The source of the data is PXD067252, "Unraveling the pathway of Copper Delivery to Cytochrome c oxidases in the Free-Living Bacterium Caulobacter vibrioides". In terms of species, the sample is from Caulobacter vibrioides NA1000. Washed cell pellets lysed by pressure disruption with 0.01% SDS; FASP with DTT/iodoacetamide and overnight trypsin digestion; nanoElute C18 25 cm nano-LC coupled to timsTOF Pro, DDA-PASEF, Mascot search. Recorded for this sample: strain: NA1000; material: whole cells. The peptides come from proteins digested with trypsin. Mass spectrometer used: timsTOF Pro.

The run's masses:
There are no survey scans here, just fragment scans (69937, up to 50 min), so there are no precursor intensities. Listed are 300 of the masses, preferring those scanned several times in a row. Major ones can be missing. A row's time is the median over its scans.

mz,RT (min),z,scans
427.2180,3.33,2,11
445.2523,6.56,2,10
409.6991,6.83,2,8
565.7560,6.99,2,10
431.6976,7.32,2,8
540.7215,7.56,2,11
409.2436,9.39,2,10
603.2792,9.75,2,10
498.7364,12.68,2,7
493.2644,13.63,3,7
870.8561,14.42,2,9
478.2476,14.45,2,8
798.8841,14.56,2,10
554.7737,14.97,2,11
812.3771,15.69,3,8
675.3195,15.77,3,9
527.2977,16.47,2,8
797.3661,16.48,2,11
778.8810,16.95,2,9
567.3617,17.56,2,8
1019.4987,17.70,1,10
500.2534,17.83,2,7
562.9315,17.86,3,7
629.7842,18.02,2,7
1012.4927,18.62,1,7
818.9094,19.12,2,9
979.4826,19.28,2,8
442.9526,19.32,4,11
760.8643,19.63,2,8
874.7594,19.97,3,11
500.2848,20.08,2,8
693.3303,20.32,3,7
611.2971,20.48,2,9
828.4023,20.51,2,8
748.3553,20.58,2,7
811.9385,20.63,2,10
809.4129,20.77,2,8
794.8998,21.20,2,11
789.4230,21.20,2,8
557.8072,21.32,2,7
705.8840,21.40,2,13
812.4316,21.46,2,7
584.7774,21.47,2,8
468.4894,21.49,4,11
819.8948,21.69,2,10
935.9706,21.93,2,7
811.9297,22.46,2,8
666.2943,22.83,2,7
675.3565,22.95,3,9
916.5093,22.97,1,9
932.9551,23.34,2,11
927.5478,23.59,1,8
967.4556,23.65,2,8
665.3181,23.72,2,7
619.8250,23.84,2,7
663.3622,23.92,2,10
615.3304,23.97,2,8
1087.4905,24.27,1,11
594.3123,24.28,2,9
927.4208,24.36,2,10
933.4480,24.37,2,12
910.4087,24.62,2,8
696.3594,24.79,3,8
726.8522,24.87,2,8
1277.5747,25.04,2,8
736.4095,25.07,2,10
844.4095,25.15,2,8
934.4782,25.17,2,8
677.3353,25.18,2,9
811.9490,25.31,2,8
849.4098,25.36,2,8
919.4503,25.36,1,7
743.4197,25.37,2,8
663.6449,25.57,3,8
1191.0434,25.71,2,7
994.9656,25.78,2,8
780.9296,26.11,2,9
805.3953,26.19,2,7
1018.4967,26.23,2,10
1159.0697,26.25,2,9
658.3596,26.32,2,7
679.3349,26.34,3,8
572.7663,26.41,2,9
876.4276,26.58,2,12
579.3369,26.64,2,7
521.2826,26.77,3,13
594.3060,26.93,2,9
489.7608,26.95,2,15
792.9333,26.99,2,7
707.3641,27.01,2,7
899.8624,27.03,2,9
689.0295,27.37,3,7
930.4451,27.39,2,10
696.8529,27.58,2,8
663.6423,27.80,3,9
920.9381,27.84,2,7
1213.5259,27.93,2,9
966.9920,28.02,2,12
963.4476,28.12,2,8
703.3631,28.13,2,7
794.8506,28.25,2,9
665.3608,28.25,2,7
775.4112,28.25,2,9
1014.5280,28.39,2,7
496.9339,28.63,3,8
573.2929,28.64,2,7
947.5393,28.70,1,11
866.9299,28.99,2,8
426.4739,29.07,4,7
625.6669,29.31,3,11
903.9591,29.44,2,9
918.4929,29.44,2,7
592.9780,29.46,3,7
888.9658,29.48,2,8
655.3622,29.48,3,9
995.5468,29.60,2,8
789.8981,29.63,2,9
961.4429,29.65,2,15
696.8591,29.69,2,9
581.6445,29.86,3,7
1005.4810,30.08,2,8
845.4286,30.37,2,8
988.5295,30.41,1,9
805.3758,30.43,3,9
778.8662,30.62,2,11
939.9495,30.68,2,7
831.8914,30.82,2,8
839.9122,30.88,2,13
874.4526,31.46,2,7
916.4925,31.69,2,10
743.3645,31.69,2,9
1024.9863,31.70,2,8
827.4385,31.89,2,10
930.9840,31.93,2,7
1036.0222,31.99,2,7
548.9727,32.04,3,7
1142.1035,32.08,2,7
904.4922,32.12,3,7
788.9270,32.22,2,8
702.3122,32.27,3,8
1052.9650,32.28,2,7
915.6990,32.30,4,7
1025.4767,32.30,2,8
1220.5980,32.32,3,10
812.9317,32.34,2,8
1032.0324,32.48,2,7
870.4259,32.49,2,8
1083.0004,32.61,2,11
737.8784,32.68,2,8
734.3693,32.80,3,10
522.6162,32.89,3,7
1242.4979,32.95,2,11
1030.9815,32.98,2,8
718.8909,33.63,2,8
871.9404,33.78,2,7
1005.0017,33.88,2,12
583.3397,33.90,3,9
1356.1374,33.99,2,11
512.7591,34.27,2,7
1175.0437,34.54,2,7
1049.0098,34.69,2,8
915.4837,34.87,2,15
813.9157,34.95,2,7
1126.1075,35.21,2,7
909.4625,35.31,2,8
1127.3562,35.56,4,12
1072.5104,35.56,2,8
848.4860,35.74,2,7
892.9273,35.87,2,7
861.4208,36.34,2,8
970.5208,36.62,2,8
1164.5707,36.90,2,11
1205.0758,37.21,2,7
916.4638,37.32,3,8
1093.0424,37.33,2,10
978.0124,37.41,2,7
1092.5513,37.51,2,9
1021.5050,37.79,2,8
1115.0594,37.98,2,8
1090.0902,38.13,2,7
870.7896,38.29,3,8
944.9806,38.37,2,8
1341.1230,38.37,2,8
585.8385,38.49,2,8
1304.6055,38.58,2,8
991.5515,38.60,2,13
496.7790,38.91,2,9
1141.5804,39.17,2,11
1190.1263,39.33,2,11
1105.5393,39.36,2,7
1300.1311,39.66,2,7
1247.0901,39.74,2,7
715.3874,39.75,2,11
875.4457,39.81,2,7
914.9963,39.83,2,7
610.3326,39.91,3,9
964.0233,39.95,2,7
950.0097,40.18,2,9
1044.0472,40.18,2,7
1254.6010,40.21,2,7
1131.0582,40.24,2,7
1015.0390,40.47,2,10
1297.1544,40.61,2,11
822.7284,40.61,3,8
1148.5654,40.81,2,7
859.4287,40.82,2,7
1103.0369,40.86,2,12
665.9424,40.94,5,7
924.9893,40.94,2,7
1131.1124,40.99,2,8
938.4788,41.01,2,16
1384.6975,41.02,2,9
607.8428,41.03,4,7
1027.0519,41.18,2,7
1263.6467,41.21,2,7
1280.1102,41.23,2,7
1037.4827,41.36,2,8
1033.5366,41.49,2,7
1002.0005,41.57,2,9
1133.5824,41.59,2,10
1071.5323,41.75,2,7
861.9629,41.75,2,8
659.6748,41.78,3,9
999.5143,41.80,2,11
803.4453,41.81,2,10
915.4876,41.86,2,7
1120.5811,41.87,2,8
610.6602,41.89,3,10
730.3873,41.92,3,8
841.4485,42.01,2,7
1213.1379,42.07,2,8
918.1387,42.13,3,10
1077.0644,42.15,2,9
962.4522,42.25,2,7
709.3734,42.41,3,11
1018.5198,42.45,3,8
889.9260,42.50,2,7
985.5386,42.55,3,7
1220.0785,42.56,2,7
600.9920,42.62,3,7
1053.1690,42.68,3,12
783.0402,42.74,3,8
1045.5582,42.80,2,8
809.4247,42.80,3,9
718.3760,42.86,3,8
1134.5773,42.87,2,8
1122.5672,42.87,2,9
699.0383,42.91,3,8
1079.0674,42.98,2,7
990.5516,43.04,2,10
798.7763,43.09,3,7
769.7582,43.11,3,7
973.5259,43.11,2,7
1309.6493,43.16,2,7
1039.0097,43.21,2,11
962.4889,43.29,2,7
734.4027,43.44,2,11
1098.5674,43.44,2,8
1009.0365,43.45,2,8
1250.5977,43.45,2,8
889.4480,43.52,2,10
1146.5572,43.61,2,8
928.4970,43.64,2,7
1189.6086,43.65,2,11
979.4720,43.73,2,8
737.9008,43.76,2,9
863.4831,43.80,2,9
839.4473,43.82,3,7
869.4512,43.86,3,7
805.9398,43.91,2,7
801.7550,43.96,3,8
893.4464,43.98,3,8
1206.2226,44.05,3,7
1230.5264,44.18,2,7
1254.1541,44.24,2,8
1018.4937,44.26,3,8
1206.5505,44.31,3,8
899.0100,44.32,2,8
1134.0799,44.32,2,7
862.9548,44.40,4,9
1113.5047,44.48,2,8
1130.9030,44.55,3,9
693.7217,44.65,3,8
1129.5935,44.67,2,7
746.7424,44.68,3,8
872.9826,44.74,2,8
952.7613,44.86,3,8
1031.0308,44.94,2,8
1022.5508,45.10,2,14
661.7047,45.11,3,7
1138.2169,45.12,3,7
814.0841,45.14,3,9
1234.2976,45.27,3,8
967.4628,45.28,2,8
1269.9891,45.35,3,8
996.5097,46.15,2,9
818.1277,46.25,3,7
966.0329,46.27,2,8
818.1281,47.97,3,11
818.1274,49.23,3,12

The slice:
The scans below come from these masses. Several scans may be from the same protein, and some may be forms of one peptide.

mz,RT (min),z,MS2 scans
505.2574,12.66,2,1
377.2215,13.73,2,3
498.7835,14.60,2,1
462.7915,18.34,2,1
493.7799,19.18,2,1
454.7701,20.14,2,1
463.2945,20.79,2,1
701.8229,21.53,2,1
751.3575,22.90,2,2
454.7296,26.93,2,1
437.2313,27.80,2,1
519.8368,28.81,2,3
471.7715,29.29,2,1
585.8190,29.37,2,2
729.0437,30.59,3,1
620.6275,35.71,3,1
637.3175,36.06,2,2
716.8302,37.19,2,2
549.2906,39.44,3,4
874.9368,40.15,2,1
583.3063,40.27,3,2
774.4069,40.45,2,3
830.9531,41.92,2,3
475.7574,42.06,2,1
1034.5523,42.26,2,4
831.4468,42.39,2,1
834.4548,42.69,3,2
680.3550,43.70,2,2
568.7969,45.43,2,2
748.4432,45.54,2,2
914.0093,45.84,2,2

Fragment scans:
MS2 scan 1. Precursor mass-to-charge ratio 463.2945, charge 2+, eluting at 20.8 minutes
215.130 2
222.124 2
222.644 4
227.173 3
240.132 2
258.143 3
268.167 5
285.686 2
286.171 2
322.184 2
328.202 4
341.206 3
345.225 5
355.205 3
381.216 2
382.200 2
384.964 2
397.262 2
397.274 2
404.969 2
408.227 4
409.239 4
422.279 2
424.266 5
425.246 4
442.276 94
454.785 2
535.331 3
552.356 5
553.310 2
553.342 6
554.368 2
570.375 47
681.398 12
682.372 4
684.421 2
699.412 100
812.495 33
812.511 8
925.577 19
Peptide candidates:
- ILEKPLGR	99%
Source protein: Glucose-6-phosphate 1-dehydrogenase (zwf, A0A0H3C940)
Explained peaks: y6 699.412, y4 442.276, y5 570.375, y7 812.495, precursor 925.577, y6-H2O 681.398, y5-NH3 553.342, y4-H2O 424.266, y3 345.225, internal PLG 268.167, y4-NH3 425.246, y3-NH3 328.202, b2 227.173, internal EK 258.143, y6-H2O++ 341.206, y5++ 285.686, precursor-NH3++ 454.785, internal EK-H2O 240.132

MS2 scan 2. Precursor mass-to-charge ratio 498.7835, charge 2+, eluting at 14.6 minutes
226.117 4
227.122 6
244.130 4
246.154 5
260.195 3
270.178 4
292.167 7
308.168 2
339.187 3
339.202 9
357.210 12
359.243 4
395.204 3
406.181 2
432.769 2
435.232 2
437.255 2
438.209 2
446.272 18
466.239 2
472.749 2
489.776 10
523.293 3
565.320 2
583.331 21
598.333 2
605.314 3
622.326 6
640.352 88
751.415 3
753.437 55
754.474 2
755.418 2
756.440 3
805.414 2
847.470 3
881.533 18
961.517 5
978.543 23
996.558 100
Peptide candidates:
- DKLGHSLAR	99%
Source protein: Multifunctional fusion protein (ribA, A0A0H3C6U2)
Explained peaks: precursor 996.558, y6 640.352, y7 753.437, y5 583.331, y4 446.272, y8 881.533, b3 357.210, precursor-H2O++ 489.776, b3-H2O 339.202, y5++ 292.167, y2 246.154, b2 244.130, y3 359.243, b2-H2O 226.117, b7 751.415, internal LGHS 395.204, y5-H2O 565.320, b8-NH3 805.414

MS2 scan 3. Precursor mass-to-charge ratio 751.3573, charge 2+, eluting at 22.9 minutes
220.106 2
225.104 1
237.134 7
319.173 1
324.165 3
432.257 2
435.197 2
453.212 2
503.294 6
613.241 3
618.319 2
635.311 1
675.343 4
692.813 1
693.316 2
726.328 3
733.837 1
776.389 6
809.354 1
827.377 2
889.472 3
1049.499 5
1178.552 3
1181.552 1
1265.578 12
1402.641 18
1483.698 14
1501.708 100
Peptide candidates:
- VHSEC[+57.0215]LTGDALGSR	99%
Source protein: Multifunctional fusion protein (ribA, A0A0H3C6U2)
Explained peaks: precursor 1501.708, y13 1402.641, y12 1265.578, b2 237.134, y5 503.294, y8 776.389, y10 1049.499, y7 675.343, y11 1178.552, b6 726.328, y9 889.472, b3 324.165, b5 613.241, b4 453.212, y4 432.257, b4-H2O 435.197, y6 618.319, b7 827.377, y13-NH3++ 693.316, y3 319.173, b7-H2O 809.354, y13-H2O++ 692.813

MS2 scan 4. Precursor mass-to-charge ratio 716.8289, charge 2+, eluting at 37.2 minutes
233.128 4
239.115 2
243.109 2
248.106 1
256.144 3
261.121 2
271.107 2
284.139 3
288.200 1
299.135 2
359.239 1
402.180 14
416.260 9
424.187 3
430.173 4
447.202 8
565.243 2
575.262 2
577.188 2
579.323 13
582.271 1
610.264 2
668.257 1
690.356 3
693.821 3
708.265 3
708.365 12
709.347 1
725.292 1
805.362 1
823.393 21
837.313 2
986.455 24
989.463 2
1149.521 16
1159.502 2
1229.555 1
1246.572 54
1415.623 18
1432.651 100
Peptide candidates:
- WPYYDEYGALR	99%
Source protein: Glucose-6-phosphate 1-dehydrogenase (zwf, A0A0H3C940)
Explained peaks: precursor 1432.651, y10 1246.572, y8 986.455, y7 823.393, y9 1149.521, y5 579.323, y6 708.365, y4 416.260, b3 447.202, internal PY-CO 233.128, b2 284.139, y6-H2O 690.356, internal PYY 424.187, a2 256.144, internal PY 261.121, b4 610.264, y9++ 575.262, y2 288.200, b5 725.292, y10-NH3 1229.555, y3 359.239, a4 582.271, internal PYYDE 668.257

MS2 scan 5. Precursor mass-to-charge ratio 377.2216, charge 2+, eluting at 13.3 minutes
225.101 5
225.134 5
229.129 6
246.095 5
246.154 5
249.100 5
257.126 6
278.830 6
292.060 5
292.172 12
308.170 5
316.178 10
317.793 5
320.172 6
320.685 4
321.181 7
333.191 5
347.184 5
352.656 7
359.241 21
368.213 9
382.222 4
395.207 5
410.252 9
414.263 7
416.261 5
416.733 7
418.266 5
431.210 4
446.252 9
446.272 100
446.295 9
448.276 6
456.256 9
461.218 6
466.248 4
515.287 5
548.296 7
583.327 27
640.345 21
Compared with scan 2, this peptide measures about 243.12 Da lighter. Recurring here: that scan's y2, y3, y4, y5, y5++ and y6.
Peptide candidates:
- LGHSLAR	98%
Source protein: Multifunctional fusion protein (ribA, A0A0H3C6U2)
Explained peaks: y4 446.272, y5 583.327, y6 640.345, y3 359.241, y5++ 292.172, precursor-H2O++ 368.213, y2-NH3 229.129, b3 308.170, y2 246.154, b4 395.207, y6++ 320.685

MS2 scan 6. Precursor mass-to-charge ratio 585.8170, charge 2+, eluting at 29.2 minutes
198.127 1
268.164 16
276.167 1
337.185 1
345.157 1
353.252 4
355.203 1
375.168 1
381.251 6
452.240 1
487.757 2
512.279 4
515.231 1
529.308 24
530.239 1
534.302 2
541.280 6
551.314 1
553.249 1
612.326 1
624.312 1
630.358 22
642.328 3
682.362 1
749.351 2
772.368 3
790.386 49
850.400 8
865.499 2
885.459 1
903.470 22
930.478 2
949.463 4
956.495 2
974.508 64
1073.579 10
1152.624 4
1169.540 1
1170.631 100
Peptide candidates: none found

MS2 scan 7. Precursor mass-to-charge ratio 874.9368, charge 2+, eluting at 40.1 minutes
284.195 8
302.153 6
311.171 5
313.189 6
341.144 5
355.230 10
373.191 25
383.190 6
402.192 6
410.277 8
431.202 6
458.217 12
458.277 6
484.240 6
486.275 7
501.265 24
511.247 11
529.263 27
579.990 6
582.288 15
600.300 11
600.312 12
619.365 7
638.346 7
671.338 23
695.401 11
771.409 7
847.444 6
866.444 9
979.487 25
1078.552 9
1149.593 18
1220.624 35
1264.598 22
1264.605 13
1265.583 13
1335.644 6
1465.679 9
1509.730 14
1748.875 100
Peptide candidates:
- ATN[+0.9840]AAVAAVVDESQVFR	75%
Source protein: Glucose-6-phosphate 1-dehydrogenase (zwf, A0A0H3C940), if the peptide is right
Explained peaks: precursor 1748.875, y11 1220.624, b6 529.263, y8 979.487, a6 501.265, b8 671.338, y10 1149.593, b7-H2O 582.288, b6-H2O 511.247, b7 600.300, y9 1078.552, internal AAVA 313.189, b4-H2O 341.144

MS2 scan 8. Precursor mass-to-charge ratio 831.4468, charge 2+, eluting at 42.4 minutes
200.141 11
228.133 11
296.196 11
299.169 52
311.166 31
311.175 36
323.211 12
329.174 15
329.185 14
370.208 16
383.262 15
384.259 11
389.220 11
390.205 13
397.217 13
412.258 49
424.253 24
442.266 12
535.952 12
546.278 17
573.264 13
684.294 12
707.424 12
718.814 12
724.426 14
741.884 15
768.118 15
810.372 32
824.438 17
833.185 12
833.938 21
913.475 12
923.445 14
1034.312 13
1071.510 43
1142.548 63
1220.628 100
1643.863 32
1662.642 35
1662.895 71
Peptide candidates:
- LQSLPLSLSFGQ[+0.9840]TGGR	75%
Source protein: Glucose-6-phosphate 1-dehydrogenase (zwf, A0A0H3C940), if the peptide is right
Explained peaks: y12 1220.628, b3-H2O 311.175, y8 810.372, b4-H2O 424.253, y9 923.445, b3 329.185, y4 390.205, b4 442.266

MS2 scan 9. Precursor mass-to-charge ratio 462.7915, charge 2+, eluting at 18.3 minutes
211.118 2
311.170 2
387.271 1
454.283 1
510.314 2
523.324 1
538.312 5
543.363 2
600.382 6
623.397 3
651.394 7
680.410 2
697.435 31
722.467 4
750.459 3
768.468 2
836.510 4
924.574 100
Peptide candidates:
- ARPGGVLVR	99%
Source protein: Multifunctional fusion protein (ribA, A0A0H3C6U2)
Explained peaks: precursor 924.574, y7 697.435, b7 651.394, y6 600.382, b6 538.312, a8 722.467, y8-NH3 836.510, a7 623.397, b8 750.459, a6 510.314, b2-NH3 211.118, y7-NH3 680.410, internal PGGV 311.170, y5 543.363, precursor-NH3++ 454.283, internal PGGVLV 523.324, y3 387.271

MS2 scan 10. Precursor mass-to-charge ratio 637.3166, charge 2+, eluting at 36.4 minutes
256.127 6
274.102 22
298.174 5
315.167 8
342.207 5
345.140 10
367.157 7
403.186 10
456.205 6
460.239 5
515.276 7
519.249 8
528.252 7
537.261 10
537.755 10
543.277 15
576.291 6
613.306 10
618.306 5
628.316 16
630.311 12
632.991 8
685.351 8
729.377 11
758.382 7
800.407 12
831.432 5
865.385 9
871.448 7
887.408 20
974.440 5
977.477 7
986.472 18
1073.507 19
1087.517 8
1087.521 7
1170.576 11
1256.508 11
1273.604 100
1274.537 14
Peptide candidates: not identified

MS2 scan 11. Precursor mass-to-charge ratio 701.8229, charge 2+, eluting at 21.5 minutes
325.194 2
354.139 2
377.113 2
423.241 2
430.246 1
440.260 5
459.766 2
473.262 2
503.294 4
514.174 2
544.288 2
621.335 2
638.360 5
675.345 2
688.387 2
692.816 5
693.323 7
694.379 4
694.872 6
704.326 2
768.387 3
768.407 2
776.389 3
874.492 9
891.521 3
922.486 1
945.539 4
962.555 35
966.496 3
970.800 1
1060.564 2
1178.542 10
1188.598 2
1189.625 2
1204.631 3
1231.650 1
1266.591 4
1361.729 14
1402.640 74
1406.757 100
Relative to scan 3, the neutral mass is about 99.07 Da lighter. Shared peaks include scan 3's y5, y7, y8 and y11. Moved by the same mass: that scan's b4 to 354.139 (b3 here), b5 to 514.174 (b4 here).
Peptide candidates:
- HSEC[+57.0215]LTGDALGSR	85%
Source protein: Multifunctional fusion protein (ribA, A0A0H3C6U2)
Explained peaks: precursor 1402.640, y11 1178.542, precursor-NH3++ 693.323, precursor-H2O++ 692.816, y5 503.294, y8 776.389, b4 514.174, y7 675.345, b3 354.139

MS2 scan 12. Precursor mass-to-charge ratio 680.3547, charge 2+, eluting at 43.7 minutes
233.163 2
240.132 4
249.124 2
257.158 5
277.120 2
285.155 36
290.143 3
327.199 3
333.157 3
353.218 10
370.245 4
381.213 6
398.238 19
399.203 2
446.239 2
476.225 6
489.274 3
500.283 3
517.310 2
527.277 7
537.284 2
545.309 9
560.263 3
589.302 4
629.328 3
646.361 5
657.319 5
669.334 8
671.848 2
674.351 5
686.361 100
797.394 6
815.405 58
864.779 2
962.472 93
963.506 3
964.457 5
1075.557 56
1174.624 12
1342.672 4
Peptide candidates:
- ANVLFEPLWDR	99%
Source protein: Glucose-6-phosphate 1-dehydrogenase (zwf, A0A0H3C940)
Explained peaks: y5 686.361, y7 962.472, y6 815.405, y8 1075.557, b3 285.155, b4 398.238, y9 1174.624, b5 545.309, y5-NH3 669.334, b4-NH3 381.213, y3 476.225, y6-H2O 797.394, b6 674.351, a3 257.158, b6-NH3 657.319, y4 589.302, a4 370.245, y2 290.143, internal VLFE 489.274, precursor-NH3++ 671.848, internal FE 277.120, internal FE-CO 249.124, a5 517.310, y6-H2O++ 399.203

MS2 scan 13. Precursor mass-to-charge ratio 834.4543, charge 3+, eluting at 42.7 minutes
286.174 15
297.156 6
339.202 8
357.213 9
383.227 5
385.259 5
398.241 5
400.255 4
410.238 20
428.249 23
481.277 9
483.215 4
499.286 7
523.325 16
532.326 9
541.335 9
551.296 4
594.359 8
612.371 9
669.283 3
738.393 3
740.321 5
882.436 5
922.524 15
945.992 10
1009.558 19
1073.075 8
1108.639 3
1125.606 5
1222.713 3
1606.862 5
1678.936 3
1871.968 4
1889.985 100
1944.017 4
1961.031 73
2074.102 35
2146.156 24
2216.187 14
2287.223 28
Peptide candidates:
- TIAAAIAPDAQAADLVSPGHVFPLR	99%
Source protein: Multifunctional fusion protein (ribA, A0A0H3C6U2)
Explained peaks: y18 1889.985, y19 1961.031, y20 2074.102, y23 2287.223, b5 428.249, b5-H2O 410.238, y9 1009.558, b6-H2O 523.325, y8 922.524, b3 286.174, y22 2216.187, y4 532.326, b6 541.335, b4 357.213, b7 612.371, b4-H2O 339.202, b7-H2O 594.359, y21++ 1073.075, y3 385.259, y15 1606.862, a5 400.255, y19-NH3 1944.017, y18-H2O 1871.968, y10 1108.639

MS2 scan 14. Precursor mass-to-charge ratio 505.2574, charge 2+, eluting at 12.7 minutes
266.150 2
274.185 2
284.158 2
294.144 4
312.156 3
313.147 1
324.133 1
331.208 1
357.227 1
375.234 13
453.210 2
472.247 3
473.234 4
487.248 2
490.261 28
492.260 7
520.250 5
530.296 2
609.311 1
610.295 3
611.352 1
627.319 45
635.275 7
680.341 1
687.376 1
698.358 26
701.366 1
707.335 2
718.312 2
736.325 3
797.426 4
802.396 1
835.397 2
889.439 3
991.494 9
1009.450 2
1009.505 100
Peptide candidates:
- [-18.0106]-ETVAHDTVR	70%
Source protein: Glucose-6-phosphate 1-dehydrogenase (zwf, A0A0H3C940), if the peptide is right
Explained peaks: precursor 1009.505, y5 627.319, y4 490.261, y6 698.358, y3 375.234, b6 635.275, b5 520.250, b3-H2O 294.144, y7 797.426, y4-NH3 473.234, b3 312.156, b7 736.325, y4-H2O 472.247, y5-NH3 610.295, a3 284.158, internal HDTV 453.210, b7-H2O 718.312, b8 835.397, y2 274.185, y6-H2O 680.341, y3-H2O 357.227, y5-H2O 609.311

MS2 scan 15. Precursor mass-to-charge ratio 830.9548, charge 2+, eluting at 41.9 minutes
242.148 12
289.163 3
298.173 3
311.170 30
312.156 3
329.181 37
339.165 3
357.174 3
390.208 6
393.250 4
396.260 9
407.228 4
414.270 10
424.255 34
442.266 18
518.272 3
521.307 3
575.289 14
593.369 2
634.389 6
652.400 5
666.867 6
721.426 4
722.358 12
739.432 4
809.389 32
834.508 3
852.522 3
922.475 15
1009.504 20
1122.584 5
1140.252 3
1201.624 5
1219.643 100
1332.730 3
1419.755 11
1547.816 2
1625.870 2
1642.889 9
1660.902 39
Peptide candidates:
- LQSLPLSLSFGQTGGR	99%
Source protein: Glucose-6-phosphate 1-dehydrogenase (zwf, A0A0H3C940)
Explained peaks: y12 1219.643, precursor 1660.902, b3 329.181, b4-H2O 424.255, y8 809.389, b3-H2O 311.170, y10 1009.504, b4 442.266, y9 922.475, y6 575.289, b2 242.148, y7 722.358, y14 1419.755, a4 414.270, b6-H2O 634.389, y13++ 666.867, y4 390.208, y11 1122.584, y12-H2O 1201.624, b6 652.400, b7-H2O 721.426, b7 739.432, y13 1332.730, b3-NH3 312.156, b8 852.522, y5 518.272, b5-H2O 521.307, b8-H2O 834.508, y3 289.163, y15 1547.816

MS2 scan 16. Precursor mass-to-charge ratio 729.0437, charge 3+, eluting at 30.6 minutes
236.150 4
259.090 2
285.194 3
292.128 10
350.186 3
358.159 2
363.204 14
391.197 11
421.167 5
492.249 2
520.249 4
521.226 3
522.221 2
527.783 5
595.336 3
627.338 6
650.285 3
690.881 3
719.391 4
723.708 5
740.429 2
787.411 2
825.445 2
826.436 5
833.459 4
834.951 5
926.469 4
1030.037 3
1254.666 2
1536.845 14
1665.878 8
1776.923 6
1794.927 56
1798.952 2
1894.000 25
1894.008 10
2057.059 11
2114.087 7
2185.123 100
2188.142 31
Peptide candidates:
- AGYVEEVGKPTKTETFVAMK	99%
Source protein: Glucose-6-phosphate 1-dehydrogenase (zwf, A0A0H3C940)
Explained peaks: precursor 2185.123, y16 1794.927, y17 1894.000, y14 1536.845, a4 363.204, b4 391.197, y18 2057.059, b3 292.128, y15 1665.878, y19 2114.087, y16-H2O 1776.923, y9++ 527.783, y13++ 719.391, y8 926.469, y12++ 690.881, internal VGK 285.194, internal YVEE 521.226, internal EE 259.090, internal VEE 358.159

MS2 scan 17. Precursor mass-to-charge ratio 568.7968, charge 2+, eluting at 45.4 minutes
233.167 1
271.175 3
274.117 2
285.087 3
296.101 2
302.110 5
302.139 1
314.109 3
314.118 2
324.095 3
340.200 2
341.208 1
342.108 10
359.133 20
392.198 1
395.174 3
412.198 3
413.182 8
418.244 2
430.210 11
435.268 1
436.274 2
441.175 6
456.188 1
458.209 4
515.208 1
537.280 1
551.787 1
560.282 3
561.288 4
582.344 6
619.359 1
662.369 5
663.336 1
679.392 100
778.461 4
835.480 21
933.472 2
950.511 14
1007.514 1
Peptide candidates:
- WDGVPFFLR	99%
Source protein: Glucose-6-phosphate 1-dehydrogenase (zwf, A0A0H3C940)
Explained peaks: y5 679.392, y7 835.480, b3 359.133, y8 950.511, a4 430.210, y4 582.344, y5-NH3 662.369, b2 302.110, b4 458.209, y6 778.461, y2-NH3 271.175, precursor-NH3++ 560.282, y7++ 418.244, y8-NH3 933.472, a2 274.117, y5++ 340.200, y3 435.268, internal PFF 392.198

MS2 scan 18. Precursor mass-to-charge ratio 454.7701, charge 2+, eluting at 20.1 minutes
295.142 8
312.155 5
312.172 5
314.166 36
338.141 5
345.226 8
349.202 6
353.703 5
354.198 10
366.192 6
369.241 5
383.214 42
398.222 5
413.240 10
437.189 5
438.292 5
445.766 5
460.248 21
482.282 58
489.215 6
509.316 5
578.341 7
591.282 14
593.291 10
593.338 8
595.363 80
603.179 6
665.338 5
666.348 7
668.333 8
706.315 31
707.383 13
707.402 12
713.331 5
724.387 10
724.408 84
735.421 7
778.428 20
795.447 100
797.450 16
Peptide candidates:
- IAELVAHR	99%
Source protein: Multifunctional fusion protein (ribA, A0A0H3C6U2)
Explained peaks: y7 795.447, y6 724.408, y5 595.363, y4 482.282, y3 383.214, b3 314.166, y7-NH3 778.428, y6-NH3 707.383, y6-NH3++ 354.198, internal AELV 413.240, y5-NH3 578.341, y3-NH3 366.192, y2 312.172, y6-H2O++ 353.703, precursor-H2O++ 445.766, y7++ 398.222

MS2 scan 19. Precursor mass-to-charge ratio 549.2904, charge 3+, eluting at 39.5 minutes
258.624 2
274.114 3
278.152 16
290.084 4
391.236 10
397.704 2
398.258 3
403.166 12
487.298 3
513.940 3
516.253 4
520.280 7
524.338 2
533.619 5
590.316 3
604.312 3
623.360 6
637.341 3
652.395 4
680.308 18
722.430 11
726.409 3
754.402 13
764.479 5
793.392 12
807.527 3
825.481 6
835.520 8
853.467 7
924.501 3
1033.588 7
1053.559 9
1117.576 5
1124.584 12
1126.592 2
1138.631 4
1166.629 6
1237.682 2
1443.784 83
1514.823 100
Peptide candidates:
- MAGLRPAGVIC[+57.0215]EIMK	99%
Source protein: Multifunctional fusion protein (ribA, A0A0H3C6U2)
Explained peaks: y14 1514.823, y13 1443.784, y5 680.308, y2 278.152, b8 754.402, internal IC[+57.0215]E 403.166, y6 793.392, y3 391.236, y4 520.280, b9 853.467, a9 825.481, y10 1117.576, a8 726.409, y11++ 637.341, b11 1126.592

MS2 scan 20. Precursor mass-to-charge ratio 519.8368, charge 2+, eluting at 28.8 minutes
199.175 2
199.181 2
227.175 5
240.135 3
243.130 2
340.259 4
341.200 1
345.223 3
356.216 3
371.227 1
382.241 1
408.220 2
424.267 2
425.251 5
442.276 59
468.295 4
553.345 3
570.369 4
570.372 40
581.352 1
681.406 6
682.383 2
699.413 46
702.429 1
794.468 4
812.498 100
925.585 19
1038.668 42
Relative to scan 1, the neutral mass is about 113.08 Da heavier. The peaks in common include scan 1's b2, y3, y4, y5, y6 and y7.
Peptide candidates:
- LILEKPLGR	99%
Source protein: Glucose-6-phosphate 1-dehydrogenase (zwf, A0A0H3C940)
Explained peaks: y7 812.498, y4 442.276, y6 699.413, precursor 1038.668, y5 570.372, y8 925.585, y6-H2O 681.406, b2 227.175, y4-NH3 425.251, b3 340.259, y5-NH3 553.345, internal ILE 356.216, y3 345.223, b8-NH3++ 424.267, a2 199.181, y6-NH3 682.383, internal LEK 371.227

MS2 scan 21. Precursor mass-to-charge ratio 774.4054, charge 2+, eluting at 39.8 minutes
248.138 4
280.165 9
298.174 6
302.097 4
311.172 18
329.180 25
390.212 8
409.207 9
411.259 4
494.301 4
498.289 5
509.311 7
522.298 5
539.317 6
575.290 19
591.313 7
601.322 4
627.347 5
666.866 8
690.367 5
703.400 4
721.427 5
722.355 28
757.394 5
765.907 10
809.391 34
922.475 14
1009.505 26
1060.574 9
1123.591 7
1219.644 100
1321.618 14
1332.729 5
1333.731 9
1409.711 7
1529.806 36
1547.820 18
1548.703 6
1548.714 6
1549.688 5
Compared with scan 15, the neutral mass is about 113.10 Da lighter. Shared peaks include scan 15's y6, y7, y8, y9, y10, y12, y13 and y13++.
Peptide candidates:
- QSLPLSLSFGQTGGR	90%
Source protein: Glucose-6-phosphate 1-dehydrogenase (zwf, A0A0H3C940)
Explained peaks: y12 1219.644, y8 809.391, y7 722.355, y10 1009.505, b3 329.180, y6 575.290, precursor 1547.820, b3-H2O 311.172, y9 922.475, precursor-NH3++ 765.907, internal SLP-H2O 280.165, b4-NH3 409.207, y13++ 666.866, y4 390.212, internal SLP 298.174, b5 539.317, internal PLSLS 498.289, b5-NH3 522.298, b7-H2O 721.427, y13 1332.729, internal SLPL 411.259, y12-H2O++ 601.322

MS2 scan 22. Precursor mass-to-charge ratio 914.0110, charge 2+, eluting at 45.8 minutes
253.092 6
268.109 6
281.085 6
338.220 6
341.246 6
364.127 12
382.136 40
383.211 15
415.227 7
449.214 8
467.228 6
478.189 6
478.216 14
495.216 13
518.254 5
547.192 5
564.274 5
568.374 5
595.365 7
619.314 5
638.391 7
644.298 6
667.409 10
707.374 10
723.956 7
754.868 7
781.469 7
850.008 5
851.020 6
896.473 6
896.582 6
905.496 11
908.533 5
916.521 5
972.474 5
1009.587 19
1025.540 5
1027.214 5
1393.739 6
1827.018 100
Peptide candidates:
- EHDLPLLTIAELVAHR	90%
Source protein: Multifunctional fusion protein (ribA, A0A0H3C6U2)
Explained peaks: precursor 1827.018, b3 382.136, y9 1009.587, y3 383.211, b4 495.216, b3-H2O 364.127, precursor-NH3++ 905.496, y6-NH3 707.374, y5 595.365, y8 908.533

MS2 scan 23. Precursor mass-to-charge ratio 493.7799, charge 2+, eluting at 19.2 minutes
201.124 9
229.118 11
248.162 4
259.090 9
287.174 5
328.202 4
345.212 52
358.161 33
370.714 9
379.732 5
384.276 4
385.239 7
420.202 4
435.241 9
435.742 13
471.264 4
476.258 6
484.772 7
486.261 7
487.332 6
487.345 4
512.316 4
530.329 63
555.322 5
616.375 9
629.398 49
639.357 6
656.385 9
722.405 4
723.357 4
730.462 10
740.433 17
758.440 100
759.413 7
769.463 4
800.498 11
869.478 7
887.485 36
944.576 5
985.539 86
Peptide candidates:
- VEEVGKPTK	99%
Source protein: Glucose-6-phosphate 1-dehydrogenase (zwf, A0A0H3C940)
Explained peaks: y7 758.440, y5 530.329, y3 345.212, y6 629.398, y8 887.485, b3 358.161, y7-H2O 740.433, b2 229.118, y8-H2O++ 435.241, a2 201.124, internal EE 259.090, y7-H2O++ 370.714, y8-H2O 869.478, precursor-H2O++ 484.772, y5-H2O 512.316, y2 248.162

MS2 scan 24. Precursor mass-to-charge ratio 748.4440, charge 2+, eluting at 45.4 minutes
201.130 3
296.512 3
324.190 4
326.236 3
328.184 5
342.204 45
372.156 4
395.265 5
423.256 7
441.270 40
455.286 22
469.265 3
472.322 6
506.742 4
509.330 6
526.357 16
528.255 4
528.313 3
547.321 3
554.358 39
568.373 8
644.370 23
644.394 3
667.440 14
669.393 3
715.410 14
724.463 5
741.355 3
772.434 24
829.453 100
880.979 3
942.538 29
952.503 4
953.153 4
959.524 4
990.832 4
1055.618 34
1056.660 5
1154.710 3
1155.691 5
Peptide candidates:
- EVLVLLGGAGDLALR	99%
Source protein: Glucose-6-phosphate 1-dehydrogenase (zwf, A0A0H3C940)
Explained peaks: y9 829.453, b3 342.204, b4 441.270, b5 554.358, y11 1055.618, y10 942.538, y8 772.434, y6 644.370, a5 526.357, y7 715.410, b6 667.440, b4-H2O 423.256, y4 472.322, b7 724.463, b3-H2O 324.190, y12 1154.710, y11++ 528.313

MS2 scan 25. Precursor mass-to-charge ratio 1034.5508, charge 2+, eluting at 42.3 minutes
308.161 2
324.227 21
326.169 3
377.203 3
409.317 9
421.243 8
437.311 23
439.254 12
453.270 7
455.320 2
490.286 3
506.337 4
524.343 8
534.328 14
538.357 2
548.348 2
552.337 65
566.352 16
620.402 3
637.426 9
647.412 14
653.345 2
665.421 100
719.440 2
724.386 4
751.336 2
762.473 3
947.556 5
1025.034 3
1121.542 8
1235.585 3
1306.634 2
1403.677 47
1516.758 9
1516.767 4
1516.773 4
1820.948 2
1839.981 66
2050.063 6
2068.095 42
Peptide candidates:
- EVPLLIPANPDNAAYLETK	99%
Source protein: Multifunctional fusion protein (ribA, A0A0H3C6U2)
Explained peaks: b6 665.421, y17 1839.981, b5 552.337, y13 1403.677, precursor 2068.095, internal PLLI 437.311, internal PLL 324.227, b5-H2O 534.328, b6-H2O 647.412, b4 439.254, a6 637.426, b4-H2O 421.243, y10 1121.542, a5 524.343, b9 947.556, y14 1516.767, y6 724.386, y11 1235.585, y4 490.286, y3 377.203, b3 326.169, b7 762.473, b17 1820.948, y5 653.345, b3-H2O 308.161, y12 1306.634

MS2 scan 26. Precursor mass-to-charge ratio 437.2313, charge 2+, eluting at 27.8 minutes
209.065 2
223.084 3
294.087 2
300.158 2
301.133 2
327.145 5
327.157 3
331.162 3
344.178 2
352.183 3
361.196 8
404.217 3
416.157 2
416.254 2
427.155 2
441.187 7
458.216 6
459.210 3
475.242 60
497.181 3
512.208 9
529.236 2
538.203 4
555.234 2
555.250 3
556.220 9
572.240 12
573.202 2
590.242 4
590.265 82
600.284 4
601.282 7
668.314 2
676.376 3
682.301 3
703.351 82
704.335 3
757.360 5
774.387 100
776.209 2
Peptide candidates:
- VAIDNWR	99%
Source protein: Glucose-6-phosphate 1-dehydrogenase (zwf, A0A0H3C940)
Explained peaks: y6 774.387, y4 590.265, y5 703.351, y3 475.242, y2 361.196, y3-NH3 458.216, y6-NH3 757.360, y5++ 352.183, internal IDNW 529.236, y2-NH3 344.178, internal DNW 416.157

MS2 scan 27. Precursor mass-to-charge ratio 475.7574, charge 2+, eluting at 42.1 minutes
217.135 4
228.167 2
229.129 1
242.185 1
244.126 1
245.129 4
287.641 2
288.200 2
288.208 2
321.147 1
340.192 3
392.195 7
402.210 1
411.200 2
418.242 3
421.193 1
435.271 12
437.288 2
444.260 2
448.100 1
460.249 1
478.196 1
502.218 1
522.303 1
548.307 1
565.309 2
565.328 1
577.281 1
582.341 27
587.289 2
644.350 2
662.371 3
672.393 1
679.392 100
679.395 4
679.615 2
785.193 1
Relative to scan 17, the neutral mass is about 186.08 Da lighter. Recurring here: that scan's y3, y4, y5 and y7++.
Peptide candidates:
- DGVPFFLR	99%
Source protein: Glucose-6-phosphate 1-dehydrogenase (zwf, A0A0H3C940)
Explained peaks: y5 679.392, y4 582.341, y3 435.271, internal PFF 392.195, internal PF-CO 217.135, internal PF 245.129, y5-NH3 662.371, y7++ 418.242, y2 288.200, y4-NH3 565.309, a3 244.126

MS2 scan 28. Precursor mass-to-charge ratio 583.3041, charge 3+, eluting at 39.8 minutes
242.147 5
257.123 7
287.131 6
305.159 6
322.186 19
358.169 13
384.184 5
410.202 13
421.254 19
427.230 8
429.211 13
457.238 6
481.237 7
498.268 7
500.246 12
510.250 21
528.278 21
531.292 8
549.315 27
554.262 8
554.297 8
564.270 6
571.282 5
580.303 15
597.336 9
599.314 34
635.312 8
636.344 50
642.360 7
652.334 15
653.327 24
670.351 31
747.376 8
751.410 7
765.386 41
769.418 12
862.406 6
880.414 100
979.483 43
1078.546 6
Peptide candidates:
- ATNAAVAAVVDESQVFR	99%
Source protein: Glucose-6-phosphate 1-dehydrogenase (zwf, A0A0H3C940)
Explained peaks: y7 880.414, y5 636.344, y8 979.483, y6 765.386, b7 599.314, b8 670.351, y4 549.315, b8-NH3 653.327, b6 528.278, y2 322.186, y3 421.254, b8-H2O 652.334, b4 358.169, b5 429.211, b9 769.418, y6-H2O 747.376, internal NAA 257.123, a8 642.360, y8-H2O++ 481.237, b9-H2O 751.410, b3 287.131, y2-NH3 305.159, y9 1078.546, y7-H2O 862.406

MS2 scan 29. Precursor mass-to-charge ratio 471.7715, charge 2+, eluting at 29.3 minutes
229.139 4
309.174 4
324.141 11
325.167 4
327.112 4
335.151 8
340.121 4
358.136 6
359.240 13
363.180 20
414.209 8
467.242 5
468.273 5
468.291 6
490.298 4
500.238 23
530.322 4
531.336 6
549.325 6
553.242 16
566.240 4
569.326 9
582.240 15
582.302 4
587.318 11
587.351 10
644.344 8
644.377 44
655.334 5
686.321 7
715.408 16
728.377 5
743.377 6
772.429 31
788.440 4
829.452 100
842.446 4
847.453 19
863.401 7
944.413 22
Compared with scan 24, the neutral mass is about 553.34 Da lighter. The peaks in common include that scan's y6, y7, y8 and y9.
Peptide candidates:
- LGGAGDLALR	99%
Source protein: Glucose-6-phosphate 1-dehydrogenase (zwf, A0A0H3C940)
Explained peaks: y9 829.452, y6 644.377, y8 772.429, y7 715.408, y3 359.240, y5 587.351, b8 655.334

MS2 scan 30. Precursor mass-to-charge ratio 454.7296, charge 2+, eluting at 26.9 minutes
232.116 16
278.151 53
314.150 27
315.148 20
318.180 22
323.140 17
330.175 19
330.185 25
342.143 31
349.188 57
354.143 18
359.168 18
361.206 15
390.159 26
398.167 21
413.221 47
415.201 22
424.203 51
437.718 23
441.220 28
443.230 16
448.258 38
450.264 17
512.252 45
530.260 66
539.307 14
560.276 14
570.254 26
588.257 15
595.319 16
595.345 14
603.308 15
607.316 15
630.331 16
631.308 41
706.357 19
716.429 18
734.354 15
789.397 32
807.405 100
Peptide candidates:
- TET[-18.0106]FVAMK	60%
- TE[-18.0106]TFVAMK	25%
Source protein: Glucose-6-phosphate 1-dehydrogenase (zwf, A0A0H3C940)
Explained peaks for the leading candidate: y7 807.405, y3 349.188, y2 278.151, b6 631.308, y4 448.258, y7-H2O 789.397, internal FVA 318.180, y5 595.319, a6 603.308, b5 560.276

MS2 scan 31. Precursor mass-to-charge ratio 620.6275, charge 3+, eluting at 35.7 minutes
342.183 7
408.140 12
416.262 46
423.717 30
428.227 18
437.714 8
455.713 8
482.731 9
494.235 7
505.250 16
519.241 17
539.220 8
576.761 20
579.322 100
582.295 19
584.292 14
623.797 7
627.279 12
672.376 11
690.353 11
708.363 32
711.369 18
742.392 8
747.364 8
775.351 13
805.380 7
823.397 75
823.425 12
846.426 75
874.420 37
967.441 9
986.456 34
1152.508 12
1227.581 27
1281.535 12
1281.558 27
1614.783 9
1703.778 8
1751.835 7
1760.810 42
Relative to scan 4, this peptide measures about 427.22 Da heavier. Recurring here: that scan's y4, y5, y6, y7 and y8. Shifted by that mass: scan 4's b2 to 711.369 (b6 here), b3 to 874.420 (b7 here), b5 to 1152.508 (b9 here).
Peptide candidates:
- VGDRWPYYDEYGALR	99%
Source protein: Glucose-6-phosphate 1-dehydrogenase (zwf, A0A0H3C940)
Explained peaks: y5 579.322, y7 823.397, a7 846.426, y4 416.262, y14 1760.810, b7 874.420, y8 986.456, y6 708.363, b10 1281.558, b9++ 576.761, b6 711.369, b4 428.227, b8++ 519.241, b9 1152.508, internal YDE 408.140, y6-H2O 690.353, b7++ 437.714, y13 1703.778, y10++ 623.797, y7-H2O 805.380

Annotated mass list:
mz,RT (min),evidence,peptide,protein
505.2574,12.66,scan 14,[-18.0106]-ETVAHDTVR (uncertain),"zwf, if the peptide is right"
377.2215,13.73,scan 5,LGHSLAR,ribA
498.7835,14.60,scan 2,DKLGHSLAR,ribA
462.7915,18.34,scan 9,ARPGGVLVR,ribA
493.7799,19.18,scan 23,VEEVGKPTK,zwf
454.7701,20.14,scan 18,IAELVAHR,ribA
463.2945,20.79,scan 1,ILEKPLGR,zwf
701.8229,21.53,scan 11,HSEC[+57.0215]LTGDALGSR,ribA
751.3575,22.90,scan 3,VHSEC[+57.0215]LTGDALGSR,ribA
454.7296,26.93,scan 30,TET[-18.0106]FVAMK (site uncertain),zwf
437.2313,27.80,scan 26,VAIDNWR,zwf
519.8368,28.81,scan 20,LILEKPLGR,zwf
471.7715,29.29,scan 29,LGGAGDLALR,zwf
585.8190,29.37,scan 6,unknown,-
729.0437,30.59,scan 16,AGYVEEVGKPTKTETFVAMK,zwf
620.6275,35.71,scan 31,VGDRWPYYDEYGALR,zwf
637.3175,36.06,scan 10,unknown,-
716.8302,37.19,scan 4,WPYYDEYGALR,zwf
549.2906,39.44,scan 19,MAGLRPAGVIC[+57.0215]EIMK,ribA
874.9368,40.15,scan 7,ATN[+0.9840]AAVAAVVDESQVFR (uncertain),"zwf, if the peptide is right"
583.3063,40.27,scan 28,ATNAAVAAVVDESQVFR,zwf
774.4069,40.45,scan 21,QSLPLSLSFGQTGGR,zwf
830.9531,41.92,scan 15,LQSLPLSLSFGQTGGR,zwf
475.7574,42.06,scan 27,DGVPFFLR,zwf
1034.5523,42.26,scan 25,EVPLLIPANPDNAAYLETK,ribA
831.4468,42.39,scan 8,LQSLPLSLSFGQ[+0.9840]TGGR (uncertain),"zwf, if the peptide is right"
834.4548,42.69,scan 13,TIAAAIAPDAQAADLVSPGHVFPLR,ribA
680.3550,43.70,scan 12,ANVLFEPLWDR,zwf
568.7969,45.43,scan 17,WDGVPFFLR,zwf
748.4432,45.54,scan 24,EVLVLLGGAGDLALR,zwf
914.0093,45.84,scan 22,EHDLPLLTIAELVAHR,ribA

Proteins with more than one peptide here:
- Scans 1, 4, 12, 15, 16, 17, 20, 21, 23, 24, 26, 27, 28, 29, 30 and 31: 16 peptides of Glucose-6-phosphate 1-dehydrogenase (zwf, A0A0H3C940). These scans cover residues 13-27, 143-151, 158-174, 193-203, 219-233, 299-334 and 399-414 of its 487 residues. Scans 7, 8 and 14 may belong here too.
- Scans 2, 3, 5, 9, 11, 13, 18, 19, 22 and 25: 10 peptides of Multifunctional fusion protein (ribA, A0A0H3C6U2). These scans cover residues 105-138, 151-165, 182-197, 251-264, 370-388 and 390-398 of its 400 residues.